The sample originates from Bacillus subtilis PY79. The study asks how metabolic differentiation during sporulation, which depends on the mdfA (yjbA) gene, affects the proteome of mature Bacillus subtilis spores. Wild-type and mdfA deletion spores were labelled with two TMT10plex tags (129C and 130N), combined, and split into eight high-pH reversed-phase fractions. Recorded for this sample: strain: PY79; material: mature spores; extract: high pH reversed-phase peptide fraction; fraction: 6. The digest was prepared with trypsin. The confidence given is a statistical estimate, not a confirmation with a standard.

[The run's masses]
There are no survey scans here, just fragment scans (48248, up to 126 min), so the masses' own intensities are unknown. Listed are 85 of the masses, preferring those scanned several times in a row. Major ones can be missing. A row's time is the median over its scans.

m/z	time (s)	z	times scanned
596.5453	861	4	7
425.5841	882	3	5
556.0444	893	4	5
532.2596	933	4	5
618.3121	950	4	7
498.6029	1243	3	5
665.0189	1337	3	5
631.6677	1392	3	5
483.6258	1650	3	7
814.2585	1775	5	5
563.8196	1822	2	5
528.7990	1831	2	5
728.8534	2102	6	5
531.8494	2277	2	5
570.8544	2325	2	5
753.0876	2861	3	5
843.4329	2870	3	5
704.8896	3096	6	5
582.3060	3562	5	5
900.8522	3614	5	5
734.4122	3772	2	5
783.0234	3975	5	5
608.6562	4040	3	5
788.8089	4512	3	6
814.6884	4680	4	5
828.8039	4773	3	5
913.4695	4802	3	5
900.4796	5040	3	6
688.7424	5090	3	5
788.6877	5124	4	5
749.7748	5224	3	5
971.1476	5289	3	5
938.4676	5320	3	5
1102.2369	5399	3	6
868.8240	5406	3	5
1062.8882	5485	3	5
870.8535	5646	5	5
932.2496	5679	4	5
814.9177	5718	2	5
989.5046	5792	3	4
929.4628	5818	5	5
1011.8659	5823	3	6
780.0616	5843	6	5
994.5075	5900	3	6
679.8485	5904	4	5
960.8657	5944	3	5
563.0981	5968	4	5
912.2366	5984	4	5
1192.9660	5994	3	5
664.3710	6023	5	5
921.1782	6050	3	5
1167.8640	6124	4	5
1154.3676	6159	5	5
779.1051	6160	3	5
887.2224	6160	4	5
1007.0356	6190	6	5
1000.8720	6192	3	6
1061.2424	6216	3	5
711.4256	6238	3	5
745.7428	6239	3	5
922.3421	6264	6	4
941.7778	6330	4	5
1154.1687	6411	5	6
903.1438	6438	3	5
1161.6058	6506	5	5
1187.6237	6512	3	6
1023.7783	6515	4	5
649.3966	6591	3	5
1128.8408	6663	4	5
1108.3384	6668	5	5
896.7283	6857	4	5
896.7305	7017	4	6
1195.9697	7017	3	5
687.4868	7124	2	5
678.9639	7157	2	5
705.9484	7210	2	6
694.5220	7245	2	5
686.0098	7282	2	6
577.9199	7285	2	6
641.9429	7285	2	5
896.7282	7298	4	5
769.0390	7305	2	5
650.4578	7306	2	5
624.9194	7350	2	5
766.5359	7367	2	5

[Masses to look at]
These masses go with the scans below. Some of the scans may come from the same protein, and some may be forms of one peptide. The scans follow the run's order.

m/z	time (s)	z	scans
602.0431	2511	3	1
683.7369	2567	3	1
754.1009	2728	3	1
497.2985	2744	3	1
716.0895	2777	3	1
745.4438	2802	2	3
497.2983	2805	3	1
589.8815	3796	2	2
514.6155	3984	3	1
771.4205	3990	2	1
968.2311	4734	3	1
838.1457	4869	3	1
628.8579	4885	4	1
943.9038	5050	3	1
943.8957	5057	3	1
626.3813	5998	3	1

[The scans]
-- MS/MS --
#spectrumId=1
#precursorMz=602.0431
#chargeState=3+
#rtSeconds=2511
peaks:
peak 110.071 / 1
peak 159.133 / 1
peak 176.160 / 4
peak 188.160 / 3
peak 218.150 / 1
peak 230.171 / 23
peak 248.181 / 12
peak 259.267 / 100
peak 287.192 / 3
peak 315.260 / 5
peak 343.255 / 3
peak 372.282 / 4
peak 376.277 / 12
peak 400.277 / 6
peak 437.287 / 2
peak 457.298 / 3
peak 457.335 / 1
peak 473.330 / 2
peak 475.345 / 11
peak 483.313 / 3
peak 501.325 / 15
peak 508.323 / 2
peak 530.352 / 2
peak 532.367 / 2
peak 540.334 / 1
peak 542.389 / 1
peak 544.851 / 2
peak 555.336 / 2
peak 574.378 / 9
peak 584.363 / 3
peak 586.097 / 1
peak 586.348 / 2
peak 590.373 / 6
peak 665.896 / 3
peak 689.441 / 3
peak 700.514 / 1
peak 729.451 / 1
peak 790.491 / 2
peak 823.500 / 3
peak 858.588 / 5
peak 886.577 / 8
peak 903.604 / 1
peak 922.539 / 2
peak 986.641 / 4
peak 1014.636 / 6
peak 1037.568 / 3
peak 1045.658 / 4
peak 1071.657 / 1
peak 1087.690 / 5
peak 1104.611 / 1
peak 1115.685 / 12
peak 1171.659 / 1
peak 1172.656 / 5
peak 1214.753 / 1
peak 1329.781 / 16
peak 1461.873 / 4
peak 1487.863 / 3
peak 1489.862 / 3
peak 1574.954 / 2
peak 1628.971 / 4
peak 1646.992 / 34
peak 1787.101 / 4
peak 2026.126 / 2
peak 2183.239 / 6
Peak identities:
  230.171 cleaved tag
  315.260 a(1)
  343.255 b(1)
  376.277 y(1)
  457.335 y(2)-H2O
  475.345 y(2)
  590.373 y(3)
  689.441 y(4)
  700.514 b(2)
  790.491 y(5)
  858.588 a(4)
  886.577 b(4)
  986.641 a(5)
  1014.636 b(5)
  1087.690 a(6)
  1104.611 y(8)
  1115.685 b(6)
  1214.753 b(7)
  1329.781 b(8)
  1461.873 y(9)
Match: [+229.1629]-IK[+229.1629]GEQTVDVK[+229.1629] (confident)
Source protein: Putative efflux system component YhbJ (yhbJ, O31593)

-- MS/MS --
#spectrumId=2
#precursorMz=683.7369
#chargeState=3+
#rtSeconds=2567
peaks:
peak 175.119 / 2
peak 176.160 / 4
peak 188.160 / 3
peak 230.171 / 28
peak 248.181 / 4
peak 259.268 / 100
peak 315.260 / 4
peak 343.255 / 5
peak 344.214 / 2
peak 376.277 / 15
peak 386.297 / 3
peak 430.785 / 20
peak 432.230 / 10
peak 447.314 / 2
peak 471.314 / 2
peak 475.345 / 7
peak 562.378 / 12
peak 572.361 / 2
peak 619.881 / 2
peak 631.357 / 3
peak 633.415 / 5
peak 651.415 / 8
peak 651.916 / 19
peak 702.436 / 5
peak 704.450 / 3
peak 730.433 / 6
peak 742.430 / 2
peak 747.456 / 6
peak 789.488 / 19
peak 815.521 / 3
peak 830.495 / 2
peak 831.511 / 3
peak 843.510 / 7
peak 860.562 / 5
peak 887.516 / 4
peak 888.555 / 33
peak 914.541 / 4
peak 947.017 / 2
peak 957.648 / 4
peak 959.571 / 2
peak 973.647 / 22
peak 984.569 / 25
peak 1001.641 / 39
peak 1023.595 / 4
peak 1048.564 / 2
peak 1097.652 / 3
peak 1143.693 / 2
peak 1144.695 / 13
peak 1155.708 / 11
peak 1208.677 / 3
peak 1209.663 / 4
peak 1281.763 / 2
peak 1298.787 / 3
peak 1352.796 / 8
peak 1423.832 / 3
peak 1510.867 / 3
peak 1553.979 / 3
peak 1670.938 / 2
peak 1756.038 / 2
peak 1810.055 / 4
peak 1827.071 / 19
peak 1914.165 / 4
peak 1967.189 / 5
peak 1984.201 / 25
Peak identities:
  230.171 cleaved tag
  376.277 y(1)
  432.230 b(2)
  475.345 y(2)
  562.378 y(3)
  572.361 int. DK[+229.1629]V
  633.415 y(4)
  730.433 y(5)-NH3
  747.456 y(5)
  789.488 b(3)
  830.495 y(6)-CH4SO
  860.562 a(4)
  887.516 y(7)-CH4SO
  888.555 b(4)
  973.647 a(5)
  984.569 y(8)-CH4SO
  1001.641 b(5)
  1048.564 y(8)
  1097.652 y(9)-CH4SO
  1155.708 b(7)
  1352.796 b(9)-CH4SO
  1423.832 b(10)-CH4SO
  1510.867 b(11)-CH4SO
  1553.979 y(11)-CH4SO
Match: [+229.1629]-SDK[+229.1629]VLPGM[+15.9949]NASVK[+229.1629] (fairly confident)
Source protein: Putative efflux system component YhbJ (yhbJ, O31593)

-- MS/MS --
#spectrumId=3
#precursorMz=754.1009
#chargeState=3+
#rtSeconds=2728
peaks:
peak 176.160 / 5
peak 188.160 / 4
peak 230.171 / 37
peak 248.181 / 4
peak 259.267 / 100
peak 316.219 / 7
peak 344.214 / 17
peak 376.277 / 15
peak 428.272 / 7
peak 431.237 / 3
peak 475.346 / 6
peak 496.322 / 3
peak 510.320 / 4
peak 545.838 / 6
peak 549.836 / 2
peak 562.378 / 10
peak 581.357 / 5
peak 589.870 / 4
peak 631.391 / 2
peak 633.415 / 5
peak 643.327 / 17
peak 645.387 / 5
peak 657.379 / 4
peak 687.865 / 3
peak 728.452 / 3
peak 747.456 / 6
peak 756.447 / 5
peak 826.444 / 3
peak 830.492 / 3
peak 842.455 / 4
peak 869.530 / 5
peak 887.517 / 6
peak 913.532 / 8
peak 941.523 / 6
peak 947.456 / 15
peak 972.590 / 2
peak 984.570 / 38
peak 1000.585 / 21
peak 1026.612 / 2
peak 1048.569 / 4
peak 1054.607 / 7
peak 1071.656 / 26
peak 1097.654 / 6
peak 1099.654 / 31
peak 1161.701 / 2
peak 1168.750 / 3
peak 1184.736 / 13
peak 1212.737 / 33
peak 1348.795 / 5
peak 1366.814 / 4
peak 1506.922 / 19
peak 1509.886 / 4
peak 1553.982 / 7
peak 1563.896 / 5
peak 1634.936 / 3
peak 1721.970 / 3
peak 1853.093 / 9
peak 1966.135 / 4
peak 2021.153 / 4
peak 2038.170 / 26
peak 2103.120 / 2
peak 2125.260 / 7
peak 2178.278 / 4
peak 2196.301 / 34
Against scan 2, this peptide measures about 211.09 Da heavier. The peaks in common include that scan's y(1), y(2), y(3), y(4), y(5) and y(8). Moved by the same mass: scan 2's b(2) to 643.327 (b(4) here), b(3) to 1000.585 (b(5) here), b(4) to 1099.654 (b(6) here), b(5) to 1212.737 (b(7) here), b(7) to 1366.814 (b(9) here).
Peak identities:
  230.171 cleaved tag
  316.219 a(1)
  344.214 b(1)
  376.277 y(1)
  475.346 y(2)
  562.378 y(3)
  633.415 y(4)
  643.327 b(4)
  657.379 int. PSDK[+229.1629]
  747.456 y(5)
  756.447 int. PSDK[+229.1629]V
  830.492 y(6)-CH4SO
  869.530 int. PSDK[+229.1629]VL
  887.517 y(7)-CH4SO
  972.590 a(5)
  984.570 y(8)-CH4SO
  1000.585 b(5)
  1048.569 y(8)
  1071.656 a(6)
  1097.654 y(9)-CH4SO
  1099.654 b(6)
  1184.736 a(7)
  1212.737 b(7)
  1348.795 b(9)-H2O
  1366.814 b(9)
  1553.982 y(11)-CH4SO
  1563.896 b(11)-CH4SO
  1634.936 b(12)-CH4SO
  1721.970 b(13)-CH4SO
  1853.093 y(14)-CH4SO
Match: [+229.1629]-NPSDK[+229.1629]VLPGM[+15.9949]NASVK[+229.1629] (confident)
Source protein: Putative efflux system component YhbJ (yhbJ, O31593)

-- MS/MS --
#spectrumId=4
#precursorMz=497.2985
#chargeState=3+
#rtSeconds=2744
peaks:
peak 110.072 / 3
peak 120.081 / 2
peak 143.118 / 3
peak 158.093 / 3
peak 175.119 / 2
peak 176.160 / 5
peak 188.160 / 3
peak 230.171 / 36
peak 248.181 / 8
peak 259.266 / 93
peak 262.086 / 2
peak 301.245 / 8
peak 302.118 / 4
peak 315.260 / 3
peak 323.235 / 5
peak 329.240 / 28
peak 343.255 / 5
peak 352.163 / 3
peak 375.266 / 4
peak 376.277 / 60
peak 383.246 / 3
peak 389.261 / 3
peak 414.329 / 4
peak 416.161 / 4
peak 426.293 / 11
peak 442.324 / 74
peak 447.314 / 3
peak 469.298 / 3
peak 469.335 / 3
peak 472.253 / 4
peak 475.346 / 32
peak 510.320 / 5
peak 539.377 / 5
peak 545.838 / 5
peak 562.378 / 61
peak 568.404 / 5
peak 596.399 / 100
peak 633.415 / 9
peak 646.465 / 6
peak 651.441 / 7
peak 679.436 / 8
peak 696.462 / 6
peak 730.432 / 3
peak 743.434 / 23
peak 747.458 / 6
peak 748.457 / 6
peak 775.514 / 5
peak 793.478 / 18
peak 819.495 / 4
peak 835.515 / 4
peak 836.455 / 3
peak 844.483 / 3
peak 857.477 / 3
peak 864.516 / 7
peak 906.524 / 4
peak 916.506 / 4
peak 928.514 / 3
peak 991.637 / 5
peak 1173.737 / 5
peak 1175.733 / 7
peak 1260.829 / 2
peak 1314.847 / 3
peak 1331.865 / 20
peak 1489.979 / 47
Compared with scan 2, this peptide measures about 559.32 Da lighter. Shared peaks include that scan's y(1), y(2), y(3), y(4) and y(5). Shifted by that mass: that scan's b(4) to 329.240 (b(1) here), b(5) to 442.324 (b(2) here), b(7) to 596.399 (b(4) here).
Peak identities:
  230.171 cleaved tag
  262.086 int. M[+15.9949]N
  301.245 a(1)
  302.118 int. PGM[+15.9949]
  329.240 b(1)
  376.277 y(1)
  414.329 a(2)
  416.161 int. PGM[+15.9949]N
  442.324 b(2)
  475.346 y(2)
  539.377 b(3)
  562.378 y(3)
  568.404 a(4)
  596.399 b(4)
  633.415 y(4)
  679.436 b(5)-CH4SO
  730.432 y(5)-NH3
  743.434 b(5)
  747.458 y(5)
  793.478 b(6)-CH4SO
  857.477 b(6)
  864.516 b(7)-CH4SO
  928.514 b(7)
Match: [+229.1629]-VLPGM[+15.9949]NASVK[+229.1629] (confident)
Source protein: Putative efflux system component YhbJ (yhbJ, O31593)

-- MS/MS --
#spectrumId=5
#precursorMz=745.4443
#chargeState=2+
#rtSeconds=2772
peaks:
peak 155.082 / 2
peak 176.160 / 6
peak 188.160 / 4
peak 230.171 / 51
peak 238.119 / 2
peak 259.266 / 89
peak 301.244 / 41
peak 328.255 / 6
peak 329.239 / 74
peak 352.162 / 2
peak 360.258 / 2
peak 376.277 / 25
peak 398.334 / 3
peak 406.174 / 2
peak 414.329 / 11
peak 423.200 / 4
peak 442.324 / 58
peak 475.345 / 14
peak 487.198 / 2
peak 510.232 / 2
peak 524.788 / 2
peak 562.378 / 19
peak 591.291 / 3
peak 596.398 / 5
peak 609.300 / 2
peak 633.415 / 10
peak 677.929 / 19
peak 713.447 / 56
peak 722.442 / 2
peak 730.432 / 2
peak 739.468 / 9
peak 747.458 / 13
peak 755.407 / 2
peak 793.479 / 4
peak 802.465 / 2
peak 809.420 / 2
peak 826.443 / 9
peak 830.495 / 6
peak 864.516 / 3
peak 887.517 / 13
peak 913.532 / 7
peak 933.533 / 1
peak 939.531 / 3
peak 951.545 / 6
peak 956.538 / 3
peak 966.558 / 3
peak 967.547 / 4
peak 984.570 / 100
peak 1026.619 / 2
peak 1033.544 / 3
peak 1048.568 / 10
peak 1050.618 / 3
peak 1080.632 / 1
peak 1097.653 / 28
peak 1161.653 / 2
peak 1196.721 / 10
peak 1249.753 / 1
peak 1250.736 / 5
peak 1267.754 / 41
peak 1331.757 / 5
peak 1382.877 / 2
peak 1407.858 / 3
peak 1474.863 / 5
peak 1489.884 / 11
Same neutral mass as scan 4, in a different charge state and at about the same time. Shared peaks include that scan's b(1), b(2), b(4), y(1), y(2), y(3), y(4) and y(5).
Peak identities:
  230.171 cleaved tag
  301.244 a(1)
  329.239 b(1)
  376.277 y(1)
  414.329 a(2)
  442.324 b(2)
  475.345 y(2)
  487.198 int. PGM[+15.9949]NA
  524.788 y(8)^2+
  562.378 y(3)
  596.398 b(4)
  633.415 y(4)
  713.447 p-CH4SO^2+
  730.432 y(5)-NH3
  747.458 y(5)
  793.479 b(6)-CH4SO
  830.495 y(6)-CH4SO
  864.516 b(7)-CH4SO
  887.517 y(7)-CH4SO
  951.545 b(8)-CH4SO
  984.570 y(8)-CH4SO
  1048.568 y(8)
  1050.618 b(9)-CH4SO
  1097.653 y(9)-CH4SO
  1161.653 y(9)
  1489.884 p
Match: [+229.1629]-VLPGM[+15.9949]NASVK[+229.1629] (confident)
Source protein: Putative efflux system component YhbJ (yhbJ, O31593)

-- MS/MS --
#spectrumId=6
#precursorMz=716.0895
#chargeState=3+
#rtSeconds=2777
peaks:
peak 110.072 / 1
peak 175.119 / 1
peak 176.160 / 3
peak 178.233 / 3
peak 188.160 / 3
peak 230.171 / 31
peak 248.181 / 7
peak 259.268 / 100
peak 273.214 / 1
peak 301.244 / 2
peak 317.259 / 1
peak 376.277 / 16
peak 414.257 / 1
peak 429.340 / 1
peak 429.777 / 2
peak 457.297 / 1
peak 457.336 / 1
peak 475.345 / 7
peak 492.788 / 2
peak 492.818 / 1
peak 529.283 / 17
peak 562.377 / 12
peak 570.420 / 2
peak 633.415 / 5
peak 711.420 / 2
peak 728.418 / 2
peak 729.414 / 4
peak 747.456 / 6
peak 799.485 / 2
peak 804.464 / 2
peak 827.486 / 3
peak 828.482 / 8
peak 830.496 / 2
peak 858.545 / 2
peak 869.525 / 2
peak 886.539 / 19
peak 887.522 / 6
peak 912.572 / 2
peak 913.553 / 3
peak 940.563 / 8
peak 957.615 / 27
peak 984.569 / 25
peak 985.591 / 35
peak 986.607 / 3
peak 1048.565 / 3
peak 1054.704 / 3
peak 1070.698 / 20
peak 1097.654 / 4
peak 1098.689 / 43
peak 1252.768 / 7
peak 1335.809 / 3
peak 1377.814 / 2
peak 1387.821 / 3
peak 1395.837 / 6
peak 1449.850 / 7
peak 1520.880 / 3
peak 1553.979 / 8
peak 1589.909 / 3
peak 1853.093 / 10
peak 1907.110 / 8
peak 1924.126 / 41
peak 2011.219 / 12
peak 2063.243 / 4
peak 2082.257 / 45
Against scan 2, the neutral mass is about 97.06 Da heavier. Shared peaks include that scan's y(1), y(2), y(3), y(4), y(5) and y(8). Shifted by that mass: scan 2's b(2) to 529.283 (b(3) here), b(3) to 886.539 (b(4) here), b(5) to 1098.689 (b(6) here), b(7) to 1252.768 (b(8) here).
Peak identities:
  230.171 cleaved tag
  376.277 y(1)
  414.257 b(2)
  457.336 y(2)-H2O
  475.345 y(2)
  529.283 b(3)
  562.377 y(3)
  570.420 int. K[+229.1629]VL
  633.415 y(4)
  747.456 y(5)
  830.496 y(6)-CH4SO
  858.545 a(4)
  886.539 b(4)
  887.522 y(7)-CH4SO
  984.569 y(8)-CH4SO
  1048.565 y(8)
  1070.698 a(6)
  1097.654 y(9)-CH4SO
  1098.689 b(6)
  1252.768 b(8)
  1335.809 b(9)-CH4SO
  1449.850 b(10)-CH4SO
  1520.880 b(11)-CH4SO
  1553.979 y(11)-CH4SO
Match: [+229.1629]-PSDK[+229.1629]VLPGM[+15.9949]NASVK[+229.1629] (confident)
Source protein: Putative efflux system component YhbJ (yhbJ, O31593)

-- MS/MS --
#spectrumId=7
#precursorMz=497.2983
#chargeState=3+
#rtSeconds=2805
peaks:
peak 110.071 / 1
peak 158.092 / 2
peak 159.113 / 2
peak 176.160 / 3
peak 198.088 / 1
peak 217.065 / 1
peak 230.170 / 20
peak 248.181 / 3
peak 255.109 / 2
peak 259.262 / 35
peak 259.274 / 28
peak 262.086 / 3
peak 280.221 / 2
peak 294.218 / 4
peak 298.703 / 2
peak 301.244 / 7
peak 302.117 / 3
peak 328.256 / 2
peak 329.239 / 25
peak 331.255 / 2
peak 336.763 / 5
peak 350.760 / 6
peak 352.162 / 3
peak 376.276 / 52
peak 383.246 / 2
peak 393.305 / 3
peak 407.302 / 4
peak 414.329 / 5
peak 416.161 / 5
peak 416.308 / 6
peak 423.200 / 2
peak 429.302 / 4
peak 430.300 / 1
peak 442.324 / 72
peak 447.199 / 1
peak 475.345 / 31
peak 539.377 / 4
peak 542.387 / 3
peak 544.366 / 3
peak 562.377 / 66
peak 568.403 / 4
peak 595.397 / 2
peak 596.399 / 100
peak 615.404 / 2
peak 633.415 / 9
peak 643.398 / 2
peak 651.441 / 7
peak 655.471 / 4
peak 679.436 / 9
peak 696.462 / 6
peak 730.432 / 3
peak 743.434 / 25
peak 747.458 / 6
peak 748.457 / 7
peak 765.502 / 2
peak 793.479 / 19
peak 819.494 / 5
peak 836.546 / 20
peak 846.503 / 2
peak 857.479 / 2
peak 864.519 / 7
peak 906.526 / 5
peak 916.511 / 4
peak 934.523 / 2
Same precursor as scan 4. Recurring here: that scan's b(4), b(5), b(6), y(1), y(2), y(3), y(4) and y(5).
Peak identities:
  230.170 cleaved tag
  262.086 int. M[+15.9949]N
  301.244 a(1)
  302.117 int. PGM[+15.9949]
  329.239 b(1)
  376.276 y(1)
  414.329 a(2)
  416.161 int. PGM[+15.9949]N
  442.324 b(2)
  475.345 y(2)
  539.377 b(3)
  544.366 y(3)-H2O
  562.377 y(3)
  568.403 a(4)
  596.399 b(4)
  615.404 y(4)-H2O
  633.415 y(4)
  679.436 b(5)-CH4SO
  730.432 y(5)-NH3
  743.434 b(5)
  747.458 y(5)
  793.479 b(6)-CH4SO
  857.479 b(6)
  864.519 b(7)-CH4SO
Match: [+229.1629]-VLPGM[+15.9949]NASVK[+229.1629] (confident)
Source protein: Putative efflux system component YhbJ (yhbJ, O31593)

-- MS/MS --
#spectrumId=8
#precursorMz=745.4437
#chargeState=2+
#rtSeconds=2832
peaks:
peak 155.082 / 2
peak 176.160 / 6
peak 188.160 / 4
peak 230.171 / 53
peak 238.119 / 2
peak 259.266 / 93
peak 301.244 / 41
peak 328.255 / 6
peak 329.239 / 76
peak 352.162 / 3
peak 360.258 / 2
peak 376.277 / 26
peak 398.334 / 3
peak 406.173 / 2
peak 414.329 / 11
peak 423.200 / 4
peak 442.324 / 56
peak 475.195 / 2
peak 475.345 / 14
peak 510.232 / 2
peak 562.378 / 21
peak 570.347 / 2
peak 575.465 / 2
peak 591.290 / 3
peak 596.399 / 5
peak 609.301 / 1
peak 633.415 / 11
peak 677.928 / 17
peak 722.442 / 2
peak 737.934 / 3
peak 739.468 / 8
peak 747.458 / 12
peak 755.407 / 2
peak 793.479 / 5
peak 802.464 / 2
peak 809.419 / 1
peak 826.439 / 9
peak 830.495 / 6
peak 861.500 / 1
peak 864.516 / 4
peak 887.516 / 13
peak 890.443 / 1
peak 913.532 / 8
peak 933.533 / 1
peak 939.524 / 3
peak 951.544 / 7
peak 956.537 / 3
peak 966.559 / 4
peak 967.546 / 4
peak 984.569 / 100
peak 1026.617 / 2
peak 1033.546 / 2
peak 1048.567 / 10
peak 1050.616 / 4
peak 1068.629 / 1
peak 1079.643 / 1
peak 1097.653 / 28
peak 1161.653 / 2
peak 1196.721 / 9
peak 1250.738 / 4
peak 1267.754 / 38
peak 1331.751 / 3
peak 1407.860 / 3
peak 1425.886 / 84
The same neutral mass as scan 7, in a different charge state and at about the same time. Recurring here: that scan's b(1), b(2), b(4), y(1), y(2), y(3), y(4) and y(5).
Peak identities:
  230.171 cleaved tag
  301.244 a(1)
  329.239 b(1)
  376.277 y(1)
  414.329 a(2)
  442.324 b(2)
  475.345 y(2)
  562.378 y(3)
  596.399 b(4)
  633.415 y(4)
  747.458 y(5)
  793.479 b(6)-CH4SO
  830.495 y(6)-CH4SO
  864.516 b(7)-CH4SO
  887.516 y(7)-CH4SO
  951.544 b(8)-CH4SO
  984.569 y(8)-CH4SO
  1048.567 y(8)
  1050.616 b(9)-CH4SO
  1097.653 y(9)-CH4SO
  1161.653 y(9)
Match: [+229.1629]-VLPGM[+15.9949]NASVK[+229.1629] (confident)
Source protein: Putative efflux system component YhbJ (yhbJ, O31593)

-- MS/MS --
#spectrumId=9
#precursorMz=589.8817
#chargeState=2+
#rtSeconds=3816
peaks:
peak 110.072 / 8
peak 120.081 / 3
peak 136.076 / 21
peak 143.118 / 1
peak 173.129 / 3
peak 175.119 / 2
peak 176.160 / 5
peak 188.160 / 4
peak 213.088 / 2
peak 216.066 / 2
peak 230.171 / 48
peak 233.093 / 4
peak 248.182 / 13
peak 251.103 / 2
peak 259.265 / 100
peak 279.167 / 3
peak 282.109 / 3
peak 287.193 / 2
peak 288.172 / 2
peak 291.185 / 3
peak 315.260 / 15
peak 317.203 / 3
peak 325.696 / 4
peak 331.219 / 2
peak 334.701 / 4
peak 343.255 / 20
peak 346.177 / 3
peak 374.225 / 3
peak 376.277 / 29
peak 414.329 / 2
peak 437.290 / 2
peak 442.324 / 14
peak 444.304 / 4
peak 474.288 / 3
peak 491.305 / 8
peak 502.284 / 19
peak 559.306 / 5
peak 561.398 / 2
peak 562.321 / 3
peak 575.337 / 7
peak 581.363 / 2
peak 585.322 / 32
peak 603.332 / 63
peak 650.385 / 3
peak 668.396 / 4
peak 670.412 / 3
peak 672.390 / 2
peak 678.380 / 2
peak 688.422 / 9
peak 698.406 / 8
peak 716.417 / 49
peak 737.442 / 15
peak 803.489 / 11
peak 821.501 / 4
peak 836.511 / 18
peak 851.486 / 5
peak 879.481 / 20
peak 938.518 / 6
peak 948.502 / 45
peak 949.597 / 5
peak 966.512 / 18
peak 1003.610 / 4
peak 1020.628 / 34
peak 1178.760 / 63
Peak identities: none made
Match: no confident match

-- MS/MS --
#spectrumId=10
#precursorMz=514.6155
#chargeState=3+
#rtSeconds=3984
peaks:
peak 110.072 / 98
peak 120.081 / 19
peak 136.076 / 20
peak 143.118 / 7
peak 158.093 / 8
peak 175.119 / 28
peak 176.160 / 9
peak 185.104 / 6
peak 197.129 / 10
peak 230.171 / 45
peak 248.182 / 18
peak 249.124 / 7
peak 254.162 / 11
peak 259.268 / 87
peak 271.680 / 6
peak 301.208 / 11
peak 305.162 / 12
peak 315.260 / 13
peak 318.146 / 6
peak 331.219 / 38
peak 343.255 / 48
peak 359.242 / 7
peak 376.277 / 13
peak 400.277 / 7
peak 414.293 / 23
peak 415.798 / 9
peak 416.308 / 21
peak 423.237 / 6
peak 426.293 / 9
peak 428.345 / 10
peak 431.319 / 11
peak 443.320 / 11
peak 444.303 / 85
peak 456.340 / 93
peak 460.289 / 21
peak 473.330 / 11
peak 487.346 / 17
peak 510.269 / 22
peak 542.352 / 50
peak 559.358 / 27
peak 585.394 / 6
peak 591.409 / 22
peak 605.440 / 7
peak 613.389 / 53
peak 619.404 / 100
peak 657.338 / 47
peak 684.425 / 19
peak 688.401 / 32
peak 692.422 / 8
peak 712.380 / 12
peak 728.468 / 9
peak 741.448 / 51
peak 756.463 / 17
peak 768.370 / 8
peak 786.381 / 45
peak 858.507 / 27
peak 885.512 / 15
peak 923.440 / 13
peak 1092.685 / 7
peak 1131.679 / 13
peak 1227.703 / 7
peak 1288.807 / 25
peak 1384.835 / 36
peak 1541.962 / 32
Peak identities:
  110.072 Imm-H
  120.081 Imm-F
  136.076 Imm-Y
  158.093 y(1)-NH3
  175.119 y(1)
  230.171 cleaved tag
  249.124 int. TF
  305.162 y(2)-NH3
  315.260 a(1)
  343.255 b(1)
  423.237 y(3)
  428.345 a(2)
  456.340 b(2)
  510.269 y(4)
  591.409 a(3)
  619.404 b(3)
  657.338 y(5)
  728.468 a(4)
  756.463 b(4)
  768.370 y(6)-H2O
  786.381 y(6)
  885.512 b(5)
  923.440 y(7)
Match: [+229.1629]-LLYHEFSTFR (confident)
Source protein: Uncharacterized protein YabN (yabN, P37556)

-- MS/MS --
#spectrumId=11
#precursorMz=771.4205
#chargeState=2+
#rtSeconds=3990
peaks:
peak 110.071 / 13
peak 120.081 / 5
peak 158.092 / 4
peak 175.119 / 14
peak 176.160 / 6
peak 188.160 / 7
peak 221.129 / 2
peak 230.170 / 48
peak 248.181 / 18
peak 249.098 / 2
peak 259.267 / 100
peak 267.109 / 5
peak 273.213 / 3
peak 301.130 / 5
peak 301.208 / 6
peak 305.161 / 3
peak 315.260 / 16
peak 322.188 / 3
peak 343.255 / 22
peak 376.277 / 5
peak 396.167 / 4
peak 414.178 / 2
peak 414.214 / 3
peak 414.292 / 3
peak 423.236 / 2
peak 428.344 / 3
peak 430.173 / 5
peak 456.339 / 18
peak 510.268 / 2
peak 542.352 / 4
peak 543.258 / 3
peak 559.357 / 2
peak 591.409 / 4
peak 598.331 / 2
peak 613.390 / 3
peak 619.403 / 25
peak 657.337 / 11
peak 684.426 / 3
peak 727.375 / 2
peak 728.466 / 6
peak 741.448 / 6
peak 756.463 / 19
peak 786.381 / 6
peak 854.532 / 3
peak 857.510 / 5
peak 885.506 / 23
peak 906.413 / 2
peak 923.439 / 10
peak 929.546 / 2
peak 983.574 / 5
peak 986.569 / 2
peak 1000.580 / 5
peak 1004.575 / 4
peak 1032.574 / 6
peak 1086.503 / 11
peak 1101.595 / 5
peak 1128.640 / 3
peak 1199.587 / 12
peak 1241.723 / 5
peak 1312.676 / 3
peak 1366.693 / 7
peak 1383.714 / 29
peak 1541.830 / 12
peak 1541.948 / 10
Same neutral mass as scan 10, at another charge and at about the same time. Recurring here: that scan's b(4), b(5), y(1), y(3), y(4), y(5), y(6) and y(7).
Peak identities:
  110.071 Imm-H
  120.081 Imm-F
  158.092 y(1)-NH3
  175.119 y(1)
  230.170 cleaved tag
  249.098 int. HE-H2O
  267.109 int. HE
  301.130 int. YH
  305.161 y(2)-NH3
  315.260 a(1)
  322.188 y(2)
  343.255 b(1)
  396.167 int. HEF-H2O
  414.178 int. HEF
  414.214 int. LYH
  423.236 y(3)
  428.344 a(2)
  430.173 int. YHE
  456.339 b(2)
  510.268 y(4)
  543.258 int. LYHE
  591.409 a(3)
  619.403 b(3)
  657.337 y(5)
  728.466 a(4)
  756.463 b(4)
  786.381 y(6)
  857.510 a(5)
  885.506 b(5)
  906.413 y(7)-NH3
  923.439 y(7)
  1004.575 a(6)
  1032.574 b(6)
  1086.503 y(8)
  1101.595 b(7)-H2O
  1199.587 y(9)
  1541.830 p
Match: [+229.1629]-LLYHEFSTFR (confident)
Source protein: Uncharacterized protein YabN (yabN, P37556)
Further peaks fit a co-eluting peptide: [+229.1629]-ALQAAGLEVTAIR, 2+, precursor 771.46. Ions: b(2) 414.292, b(3) 542.352, y(5) 559.357, b(4) 613.390, b(5) 684.426, b(6) 741.448, b(7) 854.532, y(9) 929.546, b(8) 983.574, y(10) 1000.580, y(11) 1128.640, y(12) 1241.723

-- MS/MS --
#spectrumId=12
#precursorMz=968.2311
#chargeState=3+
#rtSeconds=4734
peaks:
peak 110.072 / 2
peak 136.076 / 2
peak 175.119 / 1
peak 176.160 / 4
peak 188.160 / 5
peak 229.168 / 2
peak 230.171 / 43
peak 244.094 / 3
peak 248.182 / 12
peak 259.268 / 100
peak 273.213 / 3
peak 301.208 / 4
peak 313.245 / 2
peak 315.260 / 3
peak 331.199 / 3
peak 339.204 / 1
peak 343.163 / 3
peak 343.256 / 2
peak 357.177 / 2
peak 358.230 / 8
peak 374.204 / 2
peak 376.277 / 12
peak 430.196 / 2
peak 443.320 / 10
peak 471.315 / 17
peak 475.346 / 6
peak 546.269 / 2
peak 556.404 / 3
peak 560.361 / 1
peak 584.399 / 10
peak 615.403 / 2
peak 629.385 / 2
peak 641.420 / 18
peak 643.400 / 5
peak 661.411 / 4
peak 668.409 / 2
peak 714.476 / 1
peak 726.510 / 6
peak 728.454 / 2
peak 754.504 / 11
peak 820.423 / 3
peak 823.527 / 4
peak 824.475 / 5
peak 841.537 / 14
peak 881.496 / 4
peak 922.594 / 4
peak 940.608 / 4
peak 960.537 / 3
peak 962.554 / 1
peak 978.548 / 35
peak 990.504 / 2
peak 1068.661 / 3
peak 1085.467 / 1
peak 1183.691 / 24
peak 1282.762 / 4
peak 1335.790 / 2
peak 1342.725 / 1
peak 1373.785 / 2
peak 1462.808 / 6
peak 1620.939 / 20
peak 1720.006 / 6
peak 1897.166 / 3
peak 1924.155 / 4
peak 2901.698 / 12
Peak identities:
  136.076 Imm-Y
  230.171 cleaved tag
  244.094 int. QD
  273.213 a(1)
  301.208 b(1)
  343.163 int. VQD
  358.230 b(2)
  376.277 y(1)
  430.196 int. SVQD
  443.320 a(3)
  471.315 b(3)
  475.346 y(2)
  556.404 a(4)
  584.399 b(4)
  641.420 b(5)
  643.400 y(4)-H2O
  661.411 y(4)
  668.409 y(8)^2+
  726.510 a(6)
  754.504 b(6)
  823.527 b(7)-H2O
  824.475 y(5)
  841.537 b(7)
  881.496 y(6)
  922.594 b(8)-H2O
  940.608 b(8)
  960.537 y(7)-H2O
  962.554 p-NH3^3+
  978.548 y(7)
  1068.661 b(9)
  1183.691 b(10)
  1282.762 b(11)
  1620.939 y(11)
  1720.006 y(12)
Match: [+229.1629]-AGLLGLSVQDVPSTK[+229.1629]PGYGEVK[+229.1629] (confident)
Source protein: Uncharacterized zinc-type alcohol dehydrogenase-like protein YogA (yogA, O35017)

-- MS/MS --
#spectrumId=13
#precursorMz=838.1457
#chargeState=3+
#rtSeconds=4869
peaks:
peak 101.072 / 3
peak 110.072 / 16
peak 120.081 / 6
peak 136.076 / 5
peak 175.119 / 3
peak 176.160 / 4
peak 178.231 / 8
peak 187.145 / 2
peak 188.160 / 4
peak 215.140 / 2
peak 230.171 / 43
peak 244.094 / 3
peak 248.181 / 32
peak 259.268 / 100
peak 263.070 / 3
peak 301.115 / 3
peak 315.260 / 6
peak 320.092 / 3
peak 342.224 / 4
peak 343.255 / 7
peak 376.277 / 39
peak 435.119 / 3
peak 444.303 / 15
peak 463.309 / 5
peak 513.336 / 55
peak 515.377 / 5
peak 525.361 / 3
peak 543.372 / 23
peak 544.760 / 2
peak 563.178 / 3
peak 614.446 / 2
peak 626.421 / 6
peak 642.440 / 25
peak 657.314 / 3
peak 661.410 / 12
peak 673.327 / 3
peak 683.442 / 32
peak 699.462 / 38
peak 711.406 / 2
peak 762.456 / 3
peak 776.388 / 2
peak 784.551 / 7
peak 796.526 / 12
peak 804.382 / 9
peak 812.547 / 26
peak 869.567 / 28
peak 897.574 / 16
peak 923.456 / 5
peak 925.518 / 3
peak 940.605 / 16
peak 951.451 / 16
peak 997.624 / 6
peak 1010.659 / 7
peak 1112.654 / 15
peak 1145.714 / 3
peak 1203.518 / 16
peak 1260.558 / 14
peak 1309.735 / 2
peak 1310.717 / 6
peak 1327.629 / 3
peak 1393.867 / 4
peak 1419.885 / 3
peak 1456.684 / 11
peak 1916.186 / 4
Peak identities:
  101.072 Imm-Q
  110.072 Imm-H
  187.145 int. LT-CO
  215.140 int. LT
  230.171 cleaved tag
  244.094 int. DQ
  263.070 int. DM[+15.9949]
  301.115 int. GAGD
  315.260 a(1)
  320.092 int. GDM[+15.9949]
  342.224 y(4)^2+
  343.255 b(1)
  376.277 y(1)
  435.119 int. GDM[+15.9949]D
  444.303 b(2)
  513.336 y(2)
  515.377 a(3)
  525.361 b(3)-H2O
  543.372 b(3)
  614.446 a(4)
  626.421 y(3)
  642.440 b(4)
  683.442 y(4)
  699.462 b(5)
  784.551 a(6)
  796.526 y(5)
  812.547 b(6)
  869.567 b(7)
  897.574 y(6)
  940.605 b(8)
  997.624 b(9)
  1010.659 y(7)
  1112.654 b(10)
  1310.717 b(12)-CH4SO
Match: [+229.1629]-ITVVGLGAGDM[+15.9949]DQLTIGIHK[+229.1629] (confident)
Source protein: Uncharacterized protein YabN (yabN, P37556)

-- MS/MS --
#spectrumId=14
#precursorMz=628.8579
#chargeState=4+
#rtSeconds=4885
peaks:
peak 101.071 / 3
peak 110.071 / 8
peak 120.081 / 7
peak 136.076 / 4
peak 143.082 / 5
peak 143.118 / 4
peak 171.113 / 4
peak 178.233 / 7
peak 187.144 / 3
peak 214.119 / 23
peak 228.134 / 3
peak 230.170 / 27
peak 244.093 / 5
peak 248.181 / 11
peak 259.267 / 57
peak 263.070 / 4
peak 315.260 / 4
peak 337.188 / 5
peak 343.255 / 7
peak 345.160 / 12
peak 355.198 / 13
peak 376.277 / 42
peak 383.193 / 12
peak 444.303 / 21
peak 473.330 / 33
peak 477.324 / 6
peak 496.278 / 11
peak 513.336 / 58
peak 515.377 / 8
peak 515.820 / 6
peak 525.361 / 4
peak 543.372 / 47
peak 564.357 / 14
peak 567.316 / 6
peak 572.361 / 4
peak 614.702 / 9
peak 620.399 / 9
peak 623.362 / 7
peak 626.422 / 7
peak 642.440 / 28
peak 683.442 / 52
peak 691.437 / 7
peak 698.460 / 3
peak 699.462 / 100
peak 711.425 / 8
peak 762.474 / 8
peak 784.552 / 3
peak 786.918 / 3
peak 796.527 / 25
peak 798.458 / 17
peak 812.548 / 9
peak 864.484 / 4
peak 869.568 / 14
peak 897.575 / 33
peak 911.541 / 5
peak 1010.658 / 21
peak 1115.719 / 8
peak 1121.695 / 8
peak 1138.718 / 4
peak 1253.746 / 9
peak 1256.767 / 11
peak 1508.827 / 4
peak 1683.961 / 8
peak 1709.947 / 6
Same neutral mass as scan 13, at another charge and at about the same time. Shared peaks include scan 13's b(7), y(1), y(2), y(3), y(4), y(5), y(6) and y(7).
Peak identities:
  101.071 Imm-Q
  110.071 Imm-H
  143.118 int. GL-CO
  171.113 int. GL
  228.134 int. GLG
  230.170 cleaved tag
  244.093 int. DQ
  263.070 int. DM[+15.9949]
  315.260 a(1)
  343.255 b(1)
  376.277 y(1)
  444.303 b(2)
  513.336 y(2)
  515.377 a(3)
  525.361 b(3)-H2O
  543.372 b(3)
  626.422 y(3)
  642.440 b(4)
  683.442 y(4)
  699.462 b(5)
  784.552 a(6)
  786.918 y(12)^2+
  796.527 y(5)
  812.548 b(6)
  869.568 b(7)
  897.575 y(6)
  1010.658 y(7)
  1121.695 y(8)-NH3
  1138.718 y(8)
  1253.746 y(9)
  1508.827 y(12)-CH4SO
Match: [+229.1629]-ITVVGLGAGDM[+15.9949]DQLTIGIHK[+229.1629] (confident)
Source protein: Uncharacterized protein YabN (yabN, P37556)

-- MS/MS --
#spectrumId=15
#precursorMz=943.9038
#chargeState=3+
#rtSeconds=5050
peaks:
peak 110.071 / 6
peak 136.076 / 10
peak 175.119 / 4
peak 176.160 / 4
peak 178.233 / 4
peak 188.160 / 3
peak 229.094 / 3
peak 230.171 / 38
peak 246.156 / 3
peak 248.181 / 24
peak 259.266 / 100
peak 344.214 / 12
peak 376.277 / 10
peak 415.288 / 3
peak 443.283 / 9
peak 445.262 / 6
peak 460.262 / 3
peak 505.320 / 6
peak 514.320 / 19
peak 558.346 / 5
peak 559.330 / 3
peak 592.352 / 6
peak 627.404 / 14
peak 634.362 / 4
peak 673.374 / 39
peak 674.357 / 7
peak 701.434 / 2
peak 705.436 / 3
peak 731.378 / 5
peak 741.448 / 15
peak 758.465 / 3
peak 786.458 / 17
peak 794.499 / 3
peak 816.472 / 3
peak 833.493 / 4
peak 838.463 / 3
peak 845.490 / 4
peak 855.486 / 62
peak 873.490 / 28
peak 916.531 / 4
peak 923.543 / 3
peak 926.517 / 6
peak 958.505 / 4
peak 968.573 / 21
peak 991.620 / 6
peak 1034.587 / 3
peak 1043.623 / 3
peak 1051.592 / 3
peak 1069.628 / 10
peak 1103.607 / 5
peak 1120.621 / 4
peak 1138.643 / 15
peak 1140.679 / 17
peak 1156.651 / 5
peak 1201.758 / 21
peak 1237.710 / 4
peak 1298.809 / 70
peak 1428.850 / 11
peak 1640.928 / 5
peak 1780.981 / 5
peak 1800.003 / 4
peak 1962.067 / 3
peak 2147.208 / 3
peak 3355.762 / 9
Peak identities:
  136.076 Imm-Y
  229.094 int. NN
  230.171 cleaved tag
  344.214 b(1)
  376.277 y(1)
  415.288 a(2)
  443.283 b(2)
  505.320 y(2)
  514.320 b(3)
  627.404 b(4)
  634.362 y(3)
  741.448 b(5)
  794.499 int. PPIK[+229.1629]E
  838.463 b(6)-NH3
  855.486 b(6)
  923.543 int. PPIK[+229.1629]EE
  968.573 b(7)
  991.620 y(4)
  1069.628 b(8)
  1138.643 b(9)-H2O
  1156.651 b(9)
  1201.758 y(6)
  1237.710 b(10)-H2O
  1298.809 y(7)
Match: [+229.1629]-NVALNNLTSVYIPPIK[+229.1629]EEK[+229.1629] (fairly confident)
Source protein: Uncharacterized protein YabN (yabN, P37556)

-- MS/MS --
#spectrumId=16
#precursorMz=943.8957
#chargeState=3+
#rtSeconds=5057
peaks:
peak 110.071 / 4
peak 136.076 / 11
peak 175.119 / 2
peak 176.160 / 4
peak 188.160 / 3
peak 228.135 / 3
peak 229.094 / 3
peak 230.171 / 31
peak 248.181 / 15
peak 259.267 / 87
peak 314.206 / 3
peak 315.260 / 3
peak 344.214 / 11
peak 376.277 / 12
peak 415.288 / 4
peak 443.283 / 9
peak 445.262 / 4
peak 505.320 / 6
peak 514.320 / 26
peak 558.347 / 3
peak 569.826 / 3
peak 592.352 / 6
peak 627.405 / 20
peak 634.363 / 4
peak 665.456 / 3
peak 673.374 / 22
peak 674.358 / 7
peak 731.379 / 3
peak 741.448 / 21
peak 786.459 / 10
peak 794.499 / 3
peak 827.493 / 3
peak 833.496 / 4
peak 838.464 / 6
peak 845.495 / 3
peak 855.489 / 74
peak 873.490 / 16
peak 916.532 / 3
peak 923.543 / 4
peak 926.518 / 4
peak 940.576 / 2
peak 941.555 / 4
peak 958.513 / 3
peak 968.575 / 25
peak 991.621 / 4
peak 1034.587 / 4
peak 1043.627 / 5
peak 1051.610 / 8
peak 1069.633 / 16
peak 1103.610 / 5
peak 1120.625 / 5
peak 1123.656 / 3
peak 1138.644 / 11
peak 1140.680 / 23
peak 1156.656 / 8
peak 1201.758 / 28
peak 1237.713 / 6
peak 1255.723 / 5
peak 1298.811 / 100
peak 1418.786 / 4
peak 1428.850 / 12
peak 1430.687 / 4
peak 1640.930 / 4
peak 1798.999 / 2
Same precursor as scan 15 and at about the same time. The peaks in common include scan 15's b(7), b(9), y(1), y(2), y(3), y(4), y(6) and y(7).
Peak identities:
  136.076 Imm-Y
  228.135 int. LN
  229.094 int. NN
  230.171 cleaved tag
  344.214 b(1)
  376.277 y(1)
  415.288 a(2)
  443.283 b(2)
  505.320 y(2)
  514.320 b(3)
  627.405 b(4)
  634.363 y(3)
  665.456 int. PPIK[+229.1629]
  741.448 b(5)
  794.499 int. PPIK[+229.1629]E
  827.493 a(6)
  838.464 b(6)-NH3
  855.489 b(6)
  923.543 int. PPIK[+229.1629]EE
  940.576 a(7)
  968.575 b(7)
  991.621 y(4)
  1051.610 b(8)-H2O
  1138.644 b(9)-H2O
  1156.656 b(9)
  1201.758 y(6)
  1237.713 b(10)-H2O
  1255.723 b(10)
  1298.811 y(7)
  1418.786 b(11)
Match: [+229.1629]-NVALNNLTSVYIPPIK[+229.1629]EEK[+229.1629] (confident)
Source protein: Uncharacterized protein YabN (yabN, P37556)

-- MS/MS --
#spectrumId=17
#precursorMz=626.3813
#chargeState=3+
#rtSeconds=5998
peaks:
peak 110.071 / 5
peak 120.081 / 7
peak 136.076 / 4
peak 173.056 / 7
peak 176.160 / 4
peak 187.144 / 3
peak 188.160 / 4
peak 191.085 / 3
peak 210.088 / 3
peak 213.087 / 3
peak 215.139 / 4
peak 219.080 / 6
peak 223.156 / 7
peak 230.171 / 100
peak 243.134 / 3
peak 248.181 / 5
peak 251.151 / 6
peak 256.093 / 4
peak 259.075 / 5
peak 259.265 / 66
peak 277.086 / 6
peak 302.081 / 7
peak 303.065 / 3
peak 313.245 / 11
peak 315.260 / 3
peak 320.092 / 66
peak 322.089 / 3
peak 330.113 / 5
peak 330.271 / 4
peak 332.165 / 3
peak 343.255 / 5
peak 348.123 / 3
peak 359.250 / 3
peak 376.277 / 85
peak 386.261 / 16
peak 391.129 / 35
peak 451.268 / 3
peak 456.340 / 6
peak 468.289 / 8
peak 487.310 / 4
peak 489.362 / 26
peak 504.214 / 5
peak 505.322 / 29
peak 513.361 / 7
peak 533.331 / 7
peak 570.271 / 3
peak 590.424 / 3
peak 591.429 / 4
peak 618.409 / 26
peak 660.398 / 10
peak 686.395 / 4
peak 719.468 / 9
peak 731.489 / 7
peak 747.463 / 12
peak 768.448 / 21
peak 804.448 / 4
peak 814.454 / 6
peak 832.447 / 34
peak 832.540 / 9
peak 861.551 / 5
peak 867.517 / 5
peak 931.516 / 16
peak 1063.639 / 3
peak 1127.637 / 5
Peak identities: none made
Match: unidentified

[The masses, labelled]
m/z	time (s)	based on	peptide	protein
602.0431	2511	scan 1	[+229.1629]-IK[+229.1629]GEQTVDVK[+229.1629]	yhbJ
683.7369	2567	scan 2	[+229.1629]-SDK[+229.1629]VLPGM[+15.9949]NASVK[+229.1629]	yhbJ
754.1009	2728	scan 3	[+229.1629]-NPSDK[+229.1629]VLPGM[+15.9949]NASVK[+229.1629]	yhbJ
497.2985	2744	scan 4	[+229.1629]-VLPGM[+15.9949]NASVK[+229.1629]	yhbJ
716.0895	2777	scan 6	[+229.1629]-PSDK[+229.1629]VLPGM[+15.9949]NASVK[+229.1629]	yhbJ
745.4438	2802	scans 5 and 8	[+229.1629]-VLPGM[+15.9949]NASVK[+229.1629]	yhbJ
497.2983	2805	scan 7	[+229.1629]-VLPGM[+15.9949]NASVK[+229.1629]	yhbJ
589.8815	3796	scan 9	no label	-
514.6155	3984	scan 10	[+229.1629]-LLYHEFSTFR	yabN
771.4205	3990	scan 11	[+229.1629]-LLYHEFSTFR	yabN
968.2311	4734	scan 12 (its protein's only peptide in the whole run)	[+229.1629]-AGLLGLSVQDVPSTK[+229.1629]PGYGEVK[+229.1629]	yogA (rests on one peptide)
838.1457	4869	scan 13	[+229.1629]-ITVVGLGAGDM[+15.9949]DQLTIGIHK[+229.1629]	yabN
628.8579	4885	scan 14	[+229.1629]-ITVVGLGAGDM[+15.9949]DQLTIGIHK[+229.1629]	yabN
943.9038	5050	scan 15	[+229.1629]-NVALNNLTSVYIPPIK[+229.1629]EEK[+229.1629]	yabN
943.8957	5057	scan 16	[+229.1629]-NVALNNLTSVYIPPIK[+229.1629]EEK[+229.1629]	yabN
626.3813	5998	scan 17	no label	-

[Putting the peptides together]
- Scans 1, 2, 3, 4, 5, 6, 7 and 8: 5 peptides of Putative efflux system component YhbJ (yhbJ, O31593). These scans cover residues 88-97 and 204-218 of its 221 residues.
- Scans 10, 11, 13, 14, 15 and 16: 3 peptides of Uncharacterized protein YabN (yabN, P37556). These scans cover residues 5-24 and 209-237 of its 489 residues.